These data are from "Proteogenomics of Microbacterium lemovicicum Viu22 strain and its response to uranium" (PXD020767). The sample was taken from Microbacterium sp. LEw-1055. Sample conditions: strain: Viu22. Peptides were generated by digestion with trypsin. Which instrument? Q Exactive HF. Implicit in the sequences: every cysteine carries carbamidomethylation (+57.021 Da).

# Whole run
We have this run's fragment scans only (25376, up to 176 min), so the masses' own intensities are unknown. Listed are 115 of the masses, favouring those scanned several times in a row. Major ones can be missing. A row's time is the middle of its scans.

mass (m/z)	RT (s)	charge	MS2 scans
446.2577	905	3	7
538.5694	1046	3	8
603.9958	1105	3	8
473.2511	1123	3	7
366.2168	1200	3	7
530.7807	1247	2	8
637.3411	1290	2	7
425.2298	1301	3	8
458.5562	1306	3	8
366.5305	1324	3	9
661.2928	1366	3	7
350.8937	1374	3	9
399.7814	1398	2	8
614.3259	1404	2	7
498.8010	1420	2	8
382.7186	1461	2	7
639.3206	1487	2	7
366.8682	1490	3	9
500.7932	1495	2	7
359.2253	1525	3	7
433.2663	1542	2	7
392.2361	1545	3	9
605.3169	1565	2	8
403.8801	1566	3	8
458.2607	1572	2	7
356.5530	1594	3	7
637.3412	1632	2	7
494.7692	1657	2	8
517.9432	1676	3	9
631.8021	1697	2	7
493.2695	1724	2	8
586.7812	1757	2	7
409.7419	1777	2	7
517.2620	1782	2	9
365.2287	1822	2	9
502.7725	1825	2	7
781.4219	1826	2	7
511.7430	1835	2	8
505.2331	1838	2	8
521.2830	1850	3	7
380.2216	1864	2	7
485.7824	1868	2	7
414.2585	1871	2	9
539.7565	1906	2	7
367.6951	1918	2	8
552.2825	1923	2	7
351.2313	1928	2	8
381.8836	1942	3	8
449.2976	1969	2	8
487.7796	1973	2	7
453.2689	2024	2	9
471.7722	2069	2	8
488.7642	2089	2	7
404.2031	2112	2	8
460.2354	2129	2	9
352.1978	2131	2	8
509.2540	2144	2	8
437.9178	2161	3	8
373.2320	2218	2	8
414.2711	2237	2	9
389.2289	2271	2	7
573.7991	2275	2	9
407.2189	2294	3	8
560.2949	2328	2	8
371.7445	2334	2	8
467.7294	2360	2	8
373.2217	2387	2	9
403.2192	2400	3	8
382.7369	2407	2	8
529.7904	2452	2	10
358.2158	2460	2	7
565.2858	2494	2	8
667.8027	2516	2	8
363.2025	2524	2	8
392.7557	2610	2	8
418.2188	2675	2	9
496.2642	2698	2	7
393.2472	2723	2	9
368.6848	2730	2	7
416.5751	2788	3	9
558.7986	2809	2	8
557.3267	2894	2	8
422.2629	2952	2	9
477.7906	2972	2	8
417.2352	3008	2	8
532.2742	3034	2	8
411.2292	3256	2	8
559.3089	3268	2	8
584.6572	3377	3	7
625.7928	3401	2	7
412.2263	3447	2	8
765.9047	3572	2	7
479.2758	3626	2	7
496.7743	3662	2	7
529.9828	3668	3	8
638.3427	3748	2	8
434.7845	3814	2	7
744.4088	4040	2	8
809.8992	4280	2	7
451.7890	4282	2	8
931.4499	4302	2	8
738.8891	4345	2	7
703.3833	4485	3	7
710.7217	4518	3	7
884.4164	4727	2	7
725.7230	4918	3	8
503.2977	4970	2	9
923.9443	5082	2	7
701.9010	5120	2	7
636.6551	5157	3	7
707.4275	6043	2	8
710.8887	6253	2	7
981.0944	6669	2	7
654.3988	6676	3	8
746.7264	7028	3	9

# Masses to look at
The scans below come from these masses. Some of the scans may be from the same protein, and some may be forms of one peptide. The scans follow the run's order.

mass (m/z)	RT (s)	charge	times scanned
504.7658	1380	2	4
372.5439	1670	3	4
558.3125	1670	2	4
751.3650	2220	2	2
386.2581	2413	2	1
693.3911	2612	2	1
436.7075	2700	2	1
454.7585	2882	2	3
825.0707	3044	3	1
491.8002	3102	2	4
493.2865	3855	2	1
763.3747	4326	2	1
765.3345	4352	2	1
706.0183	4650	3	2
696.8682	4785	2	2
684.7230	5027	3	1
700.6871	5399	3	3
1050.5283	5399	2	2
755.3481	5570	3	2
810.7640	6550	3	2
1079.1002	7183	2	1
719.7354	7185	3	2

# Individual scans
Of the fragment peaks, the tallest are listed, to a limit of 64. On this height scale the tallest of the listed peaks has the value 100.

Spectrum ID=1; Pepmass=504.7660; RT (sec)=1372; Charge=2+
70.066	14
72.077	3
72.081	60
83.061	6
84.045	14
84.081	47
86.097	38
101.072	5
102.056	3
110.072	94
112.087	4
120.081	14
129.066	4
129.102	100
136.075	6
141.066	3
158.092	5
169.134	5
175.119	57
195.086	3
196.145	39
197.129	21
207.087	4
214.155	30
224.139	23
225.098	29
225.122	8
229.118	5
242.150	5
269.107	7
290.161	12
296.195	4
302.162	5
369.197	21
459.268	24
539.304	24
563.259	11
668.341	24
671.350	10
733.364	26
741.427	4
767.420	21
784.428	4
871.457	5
Peak labels: 175.119 y(1); 459.268 y(4); 671.350 y(6); 784.428 y(7); 871.457 y(8); 225.098 b(2); 158.092 y(1)-NH3; 207.087 b(2)-H2O; 70.066 immonium P; 86.097 immonium L/I; 110.072 immonium H; 112.087 immonium R-NH3
Top hit: HSLPDGLNR [99%]
Source protein: Adenosylhomocysteinase (ahcY, A0AAD3ZZN5, Microbacterium maritypicum)

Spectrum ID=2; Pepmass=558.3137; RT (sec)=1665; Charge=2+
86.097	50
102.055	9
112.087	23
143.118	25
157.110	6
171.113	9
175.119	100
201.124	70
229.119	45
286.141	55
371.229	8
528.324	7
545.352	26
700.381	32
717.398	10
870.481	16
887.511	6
Peak labels: 175.119 y(1); 545.352 y(4); 717.398 y(6); 887.511 y(8); 229.119 b(2); 286.141 b(3); 157.110 y(1)-H2O; 528.324 y(4)-NH3; 700.381 y(6)-NH3; 870.481 y(8)-NH3; 201.124 a(2); 143.118 int(GI-CO); 171.113 int(GI); 86.097 immonium L/I; 102.055 immonium E; 112.087 immonium R-NH3
Top hit: VEGIGDTIRR [99%]

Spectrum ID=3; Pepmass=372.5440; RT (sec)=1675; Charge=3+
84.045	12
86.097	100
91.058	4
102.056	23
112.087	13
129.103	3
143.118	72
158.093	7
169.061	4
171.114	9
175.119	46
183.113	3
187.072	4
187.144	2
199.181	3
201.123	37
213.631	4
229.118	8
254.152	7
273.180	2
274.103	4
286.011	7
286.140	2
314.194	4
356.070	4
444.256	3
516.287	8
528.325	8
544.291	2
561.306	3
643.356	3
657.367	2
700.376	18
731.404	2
The same neutral mass as scan 2, in a different charge state and at about the same time. The peaks in common include scan 2's b(2), b(3) and y(1).
Peak labels: 175.119 y(1); 273.180 y(4)++; 444.256 y(8)++; 229.118 b(2); 286.140 b(3); 158.093 y(1)-NH3; 314.194 y(2)-NH3; 528.325 y(4)-NH3; 643.356 y(5)-NH3; 700.376 y(6)-NH3; 201.123 a(2); 143.118 int(GI-CO); 169.061 int(EG-H2O); 171.114 int(GI); 187.072 int(EG); 274.103 int(GDT); 84.045 immonium E-H2O; 86.097 immonium L/I; 102.056 immonium E; 112.087 immonium R-NH3
Top hit: VEGIGDTIRR [90%]

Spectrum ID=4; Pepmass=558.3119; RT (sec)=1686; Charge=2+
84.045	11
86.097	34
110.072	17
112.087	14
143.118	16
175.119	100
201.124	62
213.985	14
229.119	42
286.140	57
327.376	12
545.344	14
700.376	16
The same neutral mass as scan 3, in a different charge state and at about the same time. The peaks in common include that scan's b(2), b(3) and y(1).
Peak labels: 175.119 y(1); 545.344 y(4); 229.119 b(2); 286.140 b(3); 700.376 y(6)-NH3; 201.124 a(2); 84.045 immonium E-H2O; 86.097 immonium L/I; 112.087 immonium R-NH3
Top hit: VEGIGDTIRR [90%]

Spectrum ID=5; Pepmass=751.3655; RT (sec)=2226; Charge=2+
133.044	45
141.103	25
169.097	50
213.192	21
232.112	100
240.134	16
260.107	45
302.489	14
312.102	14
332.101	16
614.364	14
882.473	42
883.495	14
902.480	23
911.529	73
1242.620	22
Peak labels: 614.364 y(6); 911.529 y(9); 1242.620 y(12); 260.107 b(2); 133.044 a(1); 232.112 a(2); 141.103 int(AP-CO); 169.097 int(AP); 332.101 int(CGN)
Top hit: CVCGNPTVVATAPR [60%]

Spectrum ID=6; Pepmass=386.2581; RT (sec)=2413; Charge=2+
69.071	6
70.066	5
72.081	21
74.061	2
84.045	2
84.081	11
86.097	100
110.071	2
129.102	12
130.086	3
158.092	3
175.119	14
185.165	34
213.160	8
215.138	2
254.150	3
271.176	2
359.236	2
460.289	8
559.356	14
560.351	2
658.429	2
Peak labels: 175.119 y(1); 460.289 y(4); 559.356 y(5); 658.429 y(6); 213.160 b(2); 158.092 y(1)-NH3; 271.176 y(2)-NH3; 185.165 a(2); 72.081 immonium V; 74.061 immonium T; 86.097 immonium L/I
Top hit: IVVTALR [99%]
Source protein: Phosphate-specific transport system accessory protein PhoU (MLI01_05350, A0A4Y4B596, Microbacterium maritypicum)

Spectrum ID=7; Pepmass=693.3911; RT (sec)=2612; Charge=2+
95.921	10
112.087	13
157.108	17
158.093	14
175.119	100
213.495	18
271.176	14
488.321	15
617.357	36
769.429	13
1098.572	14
Peak labels: 175.119 y(1); 488.321 y(4); 617.357 y(5); 769.429 b(7); 1098.572 b(10); 157.108 y(1)-H2O; 158.093 y(1)-NH3; 271.176 y(2)-NH3; 112.087 immonium R-NH3
Top hit: RVVVAEDESLIR [90%]
Source protein: Transcriptional regulatory protein PdtaR (NS220_00490, A0A147F1Q7, Microbacterium testaceum)

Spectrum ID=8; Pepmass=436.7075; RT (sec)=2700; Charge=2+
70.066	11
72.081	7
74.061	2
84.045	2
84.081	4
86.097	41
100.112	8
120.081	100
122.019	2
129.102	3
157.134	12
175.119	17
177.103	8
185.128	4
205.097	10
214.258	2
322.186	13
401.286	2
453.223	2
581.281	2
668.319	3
Peak labels: 175.119 y(1); 453.223 y(3); 581.281 y(5); 668.319 y(6); 205.097 b(2); 177.103 a(2); 120.081 immonium F
Top hit: FGSGAFMR [99%]

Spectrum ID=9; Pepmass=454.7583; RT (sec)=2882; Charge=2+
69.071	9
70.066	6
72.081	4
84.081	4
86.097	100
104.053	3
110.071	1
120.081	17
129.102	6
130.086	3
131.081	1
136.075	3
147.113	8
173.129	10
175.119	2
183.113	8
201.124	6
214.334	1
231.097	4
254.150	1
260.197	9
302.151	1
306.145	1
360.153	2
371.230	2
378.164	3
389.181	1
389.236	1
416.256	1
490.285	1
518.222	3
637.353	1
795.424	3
Peak labels: 147.113 y(1); 260.197 y(2); 389.236 y(3); 490.285 y(4); 637.353 y(5); 795.424 y(7); 201.124 b(2); 129.102 y(1)-H2O; 130.086 y(1)-NH3; 371.230 y(3)-H2O; 183.113 b(2)-H2O; 254.150 b(3)-H2O; 173.129 a(2); 231.097 int(TE); 306.145 int(SAF); 360.153 int(FTE-H2O); 378.164 int(FTE); 84.081 immonium K-NH3; 86.097 immonium L/I; 120.081 immonium F
Top hit: ISAFTEIK [99%]

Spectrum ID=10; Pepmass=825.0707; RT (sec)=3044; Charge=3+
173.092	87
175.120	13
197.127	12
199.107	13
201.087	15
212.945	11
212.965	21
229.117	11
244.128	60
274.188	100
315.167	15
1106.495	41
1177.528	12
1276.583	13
Peak labels: 175.120 y(1); 274.188 y(2); 1106.495 y(10); 1177.528 y(11); 1276.583 y(12); 173.092 b(2); 244.128 b(3); 315.167 b(4); 197.127 int(PV); 199.107 int(TP); 201.087 int(AE); 229.117 int(EV)
Top hit: TAAAEVETPVVEVAGHEGAEHDVR [90%]

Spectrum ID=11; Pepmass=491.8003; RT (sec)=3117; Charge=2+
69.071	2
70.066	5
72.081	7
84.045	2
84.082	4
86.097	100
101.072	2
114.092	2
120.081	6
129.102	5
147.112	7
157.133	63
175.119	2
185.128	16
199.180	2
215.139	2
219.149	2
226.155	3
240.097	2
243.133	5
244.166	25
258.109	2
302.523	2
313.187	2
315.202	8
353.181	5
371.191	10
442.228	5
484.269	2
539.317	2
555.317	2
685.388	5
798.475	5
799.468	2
Peak labels: 147.112 y(1); 244.166 y(2); 315.202 y(3); 685.388 y(6); 798.475 y(7); 185.128 b(2); 555.317 b(5); 129.102 y(1)-H2O; 226.155 y(2)-H2O; 539.317 y(5)-NH3; 157.133 a(2); 215.139 int(IE-CO); 240.097 int(EQ-H2O); 243.133 int(IE); 258.109 int(EQ); 313.187 int(QLA); 353.181 int(IEQ-H2O); 371.191 int(IEQ); 442.228 int(EQLA); 70.066 immonium P; 84.045 immonium E-H2O; 84.082 immonium K-NH3; 86.097 immonium L/I; 101.072 immonium Q
Top hit: AIIEQLAPK [99%]
Source protein: Transcriptional regulatory protein PdtaR (NS220_00490, A0A147F1Q7, Microbacterium testaceum)

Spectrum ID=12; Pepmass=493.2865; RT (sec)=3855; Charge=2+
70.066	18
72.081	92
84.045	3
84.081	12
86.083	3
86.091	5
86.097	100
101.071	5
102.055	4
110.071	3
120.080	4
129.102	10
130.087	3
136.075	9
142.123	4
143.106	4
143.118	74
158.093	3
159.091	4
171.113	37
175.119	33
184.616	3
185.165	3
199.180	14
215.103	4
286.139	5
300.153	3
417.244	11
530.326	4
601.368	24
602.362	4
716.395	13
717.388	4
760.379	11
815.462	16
Peak labels: 175.119 y(1); 417.244 y(3); 530.326 y(4); 601.368 y(5); 716.395 y(6); 815.462 y(7); 171.113 b(2); 158.093 y(1)-NH3; 143.118 a(2); 215.103 int(VD); 286.139 int(VDA); 300.153 int(DAL); 72.081 immonium V; 84.045 immonium E-H2O; 86.097 immonium L/I; 102.055 immonium E
Top hit: AVVDALLER [99%]

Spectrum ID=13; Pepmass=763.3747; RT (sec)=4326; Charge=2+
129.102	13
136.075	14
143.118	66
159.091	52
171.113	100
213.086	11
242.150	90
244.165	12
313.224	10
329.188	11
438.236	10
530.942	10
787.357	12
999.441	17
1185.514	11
Peak labels: 438.236 y(3); 787.357 y(6); 999.441 y(8); 1185.514 y(9); 171.113 b(2); 242.150 b(3); 129.102 y(1)-H2O; 143.118 a(2); 213.086 int(PD); 136.075 immonium Y; 159.091 immonium W
Top hit: AVAVWPDYDAYQK [90%]

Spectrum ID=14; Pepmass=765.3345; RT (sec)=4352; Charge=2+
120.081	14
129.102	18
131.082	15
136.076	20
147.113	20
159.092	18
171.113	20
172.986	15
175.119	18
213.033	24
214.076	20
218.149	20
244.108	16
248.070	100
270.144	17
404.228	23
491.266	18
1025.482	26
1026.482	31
Peak labels: 147.113 y(1); 218.149 y(2); 404.228 y(3); 491.266 y(4); 248.070 b(2); 129.102 y(1)-H2O; 120.081 immonium F; 159.092 immonium W
Top hit: SCIEDESFASWAK [90%]

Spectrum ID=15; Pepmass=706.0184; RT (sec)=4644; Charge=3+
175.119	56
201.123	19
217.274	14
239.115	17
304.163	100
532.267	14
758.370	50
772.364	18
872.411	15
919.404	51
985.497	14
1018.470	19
Peak labels: 175.119 y(1); 304.163 y(2); 758.370 y(6); 872.411 y(7); 985.497 y(8); 239.115 b(2); 772.364 b(6); 919.404 b(7); 1018.470 b(8)
Top hit: THQYELM[Oxidation]VILNPEIDER [99%]

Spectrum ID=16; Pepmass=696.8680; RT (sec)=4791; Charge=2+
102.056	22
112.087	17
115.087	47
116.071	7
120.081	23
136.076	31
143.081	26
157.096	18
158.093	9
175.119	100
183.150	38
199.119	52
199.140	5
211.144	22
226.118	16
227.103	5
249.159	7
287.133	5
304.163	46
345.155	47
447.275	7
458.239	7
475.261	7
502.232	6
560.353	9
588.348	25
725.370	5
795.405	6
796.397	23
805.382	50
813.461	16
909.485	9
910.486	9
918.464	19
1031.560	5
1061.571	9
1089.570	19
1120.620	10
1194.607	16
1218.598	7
Peak labels: no assignments
Top hit: not identified

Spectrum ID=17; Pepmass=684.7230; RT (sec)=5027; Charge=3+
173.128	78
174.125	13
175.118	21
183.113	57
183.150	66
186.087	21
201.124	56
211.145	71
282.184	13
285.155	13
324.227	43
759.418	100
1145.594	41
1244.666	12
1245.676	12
Peak labels: 175.118 y(1); 759.418 y(6); 1145.594 y(10); 1244.666 y(11); 201.124 b(2); 183.113 b(2)-H2O; 282.184 b(3)-H2O; 173.128 a(2); 183.150 int(PI-CO); 186.087 int(GQ); 211.145 int(PI); 285.155 int(VGQ); 324.227 int(PIL); 1245.676 y(11) isotope
Top hit: VTVGQPILVGTLDPKEVMR [90%]

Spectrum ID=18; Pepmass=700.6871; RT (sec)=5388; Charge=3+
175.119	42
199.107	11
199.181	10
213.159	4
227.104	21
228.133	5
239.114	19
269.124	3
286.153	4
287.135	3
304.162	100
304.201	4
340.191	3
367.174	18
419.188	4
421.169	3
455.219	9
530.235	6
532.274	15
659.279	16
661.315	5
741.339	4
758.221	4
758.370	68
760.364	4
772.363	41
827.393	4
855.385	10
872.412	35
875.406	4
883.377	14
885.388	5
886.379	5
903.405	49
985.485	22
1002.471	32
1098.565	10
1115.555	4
Relative to scan 15, this peptide measures about 15.99 Da lighter. The peaks in common include scan 15's b(2), b(6), y(1), y(2), y(6) and y(7). Moved by the same mass: that scan's b(7) to 903.405, b(8) to 1002.471.
Peak labels: 175.119 y(1); 304.162 y(2); 419.188 y(3); 532.274 y(4); 661.315 y(5); 758.370 y(6); 872.412 y(7); 239.114 b(2); 367.174 b(3); 530.235 b(4); 659.279 b(5); 772.363 b(6); 903.405 b(7); 1002.471 b(8); 1115.555 b(9); 286.153 y(2)-H2O; 287.135 y(2)-NH3; 741.339 y(6)-NH3; 855.385 y(7)-NH3; 885.388 b(7)-H2O; 886.379 b(7)-NH3; 875.406 a(7); 199.107 int(PE-CO); 213.159 int(VI); 227.104 int(PE); 228.133 int(LN); 421.169 int(QYE)
Top hit: THQYELMVILNPEIDER [99%]

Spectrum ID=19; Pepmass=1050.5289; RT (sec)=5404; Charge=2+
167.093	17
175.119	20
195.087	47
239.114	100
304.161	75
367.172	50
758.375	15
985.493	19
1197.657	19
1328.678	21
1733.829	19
The same neutral mass as scan 18, in a different charge state and at about the same time. Recurring here: scan 18's b(2), b(3), y(1), y(2) and y(6).
Peak labels: 175.119 y(1); 304.161 y(2); 758.375 y(6); 985.493 y(8); 1197.657 y(10); 1328.678 y(11); 239.114 b(2); 367.172 b(3)
Top hit: THQYELMVILNPEIDER [99%]

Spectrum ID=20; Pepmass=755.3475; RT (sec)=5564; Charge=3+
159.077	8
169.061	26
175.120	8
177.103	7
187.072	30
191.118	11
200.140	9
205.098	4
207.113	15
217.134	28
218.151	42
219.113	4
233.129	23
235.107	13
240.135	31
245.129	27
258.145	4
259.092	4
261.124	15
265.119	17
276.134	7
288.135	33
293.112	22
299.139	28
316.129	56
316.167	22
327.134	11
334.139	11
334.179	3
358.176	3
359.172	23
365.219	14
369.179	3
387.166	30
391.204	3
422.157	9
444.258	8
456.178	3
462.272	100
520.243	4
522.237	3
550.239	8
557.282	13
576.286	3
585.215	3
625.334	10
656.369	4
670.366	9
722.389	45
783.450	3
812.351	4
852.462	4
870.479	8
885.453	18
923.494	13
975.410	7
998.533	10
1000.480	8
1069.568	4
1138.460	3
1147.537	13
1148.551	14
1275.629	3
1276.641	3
Peak labels: 218.151 y(2); 365.219 y(3); 462.272 y(4); 625.334 y(5); 722.389 y(6); 885.453 y(7); 1000.480 y(8); 1147.537 y(9); 187.072 b(2); 334.139 b(3); 200.140 y(2)-H2O; 444.258 y(4)-H2O; 169.061 b(2)-H2O; 316.129 b(3)-H2O; 387.166 b(4)-H2O; 159.077 a(2); 177.103 int(GF-CO); 191.118 int(FA-CO); 205.098 int(GF); 207.113 int(AY-CO); 217.134 int(PF-CO); 219.113 int(FA); 233.129 int(YP-CO); 235.107 int(AY); 240.135 int(EK-H2O); 245.129 int(PF); 258.145 int(EK); 259.092 int(EE); 261.124 int(YP); 265.119 int(YE-CO); 276.134 int(GFA); 293.112 int(YE); 299.139 int(YY-CO); 316.167 int(PFA); 327.134 int(YY); 358.176 int(PYP); 422.157 int(YEE); 456.178 int(YYE); 520.243 int(EKFD); 576.286 int(PYPFA)
Top hit: EGFAYYEEKFDYPYPFAK [99%]
Probably co-isolated: VRPEQLEALASAGASLLGTSHR [z=3] - 175.120 y(1); 557.282 y(5); 670.366 y(6); 783.450 y(7); 852.462 b(7); 870.479 y(8); 923.494 b(8); 998.533 y(10)

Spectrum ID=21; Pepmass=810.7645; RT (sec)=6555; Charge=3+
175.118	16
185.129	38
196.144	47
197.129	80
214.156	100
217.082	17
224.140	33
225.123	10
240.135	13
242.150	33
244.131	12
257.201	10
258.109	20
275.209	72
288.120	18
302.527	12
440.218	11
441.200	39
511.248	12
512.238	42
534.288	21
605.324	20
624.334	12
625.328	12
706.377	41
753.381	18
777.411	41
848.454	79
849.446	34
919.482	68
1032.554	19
Peak labels: 275.209 y(2); 534.288 y(5); 605.324 y(6); 706.377 y(7); 777.411 y(8); 848.454 y(9); 919.482 y(10); 1032.554 y(11); 242.150 b(2); 224.140 b(2)-H2O; 225.123 b(2)-NH3; 440.218 b(4)-H2O; 441.200 b(4)-NH3; 511.248 b(5)-H2O; 512.238 b(5)-NH3; 624.334 b(6)-H2O; 625.328 b(6)-NH3; 753.381 b(7)-H2O; 214.156 a(2); 185.129 int(AI); 217.082 int(TD); 244.131 int(DK); 258.109 int(EQ); 288.120 int(TDA)
Top hit: QLTDAIEKLEQELAAATASGDKK [90%]

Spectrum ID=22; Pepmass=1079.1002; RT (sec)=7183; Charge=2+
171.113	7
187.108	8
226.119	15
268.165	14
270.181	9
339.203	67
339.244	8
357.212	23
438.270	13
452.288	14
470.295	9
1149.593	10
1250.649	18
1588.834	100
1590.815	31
Peak labels: 1149.593 y(11); 1250.649 y(12); 1588.834 y(16); 187.108 b(2); 268.165 b(3)-H2O; 438.270 b(5)-H2O; 171.113 int(IG); 226.119 int(PGA); 270.181 int(VIG); 339.203 int(LPGA); 357.212 int(SVIG)
Top hit: VSVIGLPGALTAAEYEALGVAR [60%]

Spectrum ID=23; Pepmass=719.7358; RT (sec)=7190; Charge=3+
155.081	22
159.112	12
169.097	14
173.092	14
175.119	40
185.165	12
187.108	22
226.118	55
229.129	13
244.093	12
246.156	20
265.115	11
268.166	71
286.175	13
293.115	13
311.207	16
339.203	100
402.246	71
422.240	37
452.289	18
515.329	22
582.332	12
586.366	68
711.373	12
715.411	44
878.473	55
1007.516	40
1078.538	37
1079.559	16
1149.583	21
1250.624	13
Peak labels: 175.119 y(1); 246.156 y(2); 402.246 y(4); 515.329 y(5); 586.366 y(6); 715.411 y(7); 878.473 y(8); 1007.516 y(9); 1149.583 y(11); 1250.624 y(12); 187.108 b(2); 286.175 b(3); 229.129 y(2)-NH3; 169.097 b(2)-H2O; 268.166 b(3)-H2O; 159.112 a(2); 155.081 int(PG); 173.092 int(TA); 226.118 int(PGA); 293.115 int(EY); 339.203 int(LPGA)
Top hit: VSVIGLPGALTAAEYEALGVAR [99%]

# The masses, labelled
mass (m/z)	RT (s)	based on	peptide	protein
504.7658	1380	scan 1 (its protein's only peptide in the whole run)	HSLPDGLNR	ahcY (rests on one peptide)
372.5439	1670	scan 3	VEGIGDTIRR	-
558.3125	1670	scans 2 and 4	VEGIGDTIRR	-
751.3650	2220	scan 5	CVCGNPTVVATAPR (uncertain)	-
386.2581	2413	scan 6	IVVTALR	Phosphate-specific transport system accessory protein PhoU (A0A4Y4B596)
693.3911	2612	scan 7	RVVVAEDESLIR	Transcriptional regulatory protein PdtaR (A0A147F1Q7)
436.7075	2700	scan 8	FGSGAFMR	-
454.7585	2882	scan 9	ISAFTEIK	-
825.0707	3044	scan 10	TAAAEVETPVVEVAGHEGAEHDVR	-
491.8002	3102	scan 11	AIIEQLAPK	Transcriptional regulatory protein PdtaR (A0A147F1Q7)
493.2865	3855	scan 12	AVVDALLER	-
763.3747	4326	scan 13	AVAVWPDYDAYQK	-
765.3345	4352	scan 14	SCIEDESFASWAK	-
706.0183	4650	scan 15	THQYELM[Oxidation]VILNPEIDER	-
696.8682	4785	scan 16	not assigned	-
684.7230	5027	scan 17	VTVGQPILVGTLDPKEVMR	-
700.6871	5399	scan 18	THQYELMVILNPEIDER	-
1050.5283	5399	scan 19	THQYELMVILNPEIDER	-
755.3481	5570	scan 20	EGFAYYEEKFDYPYPFAK	-
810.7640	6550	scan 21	QLTDAIEKLEQELAAATASGDKK	-
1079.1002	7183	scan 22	VSVIGLPGALTAAEYEALGVAR (uncertain)	-
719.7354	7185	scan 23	VSVIGLPGALTAAEYEALGVAR	-

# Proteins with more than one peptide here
- Scans 7 and 11: 2 peptides of Transcriptional regulatory protein PdtaR (NS220_00490, A0A147F1Q7, Microbacterium testaceum). These scans cover residues 17-28 and 196-204 of its 206 residues.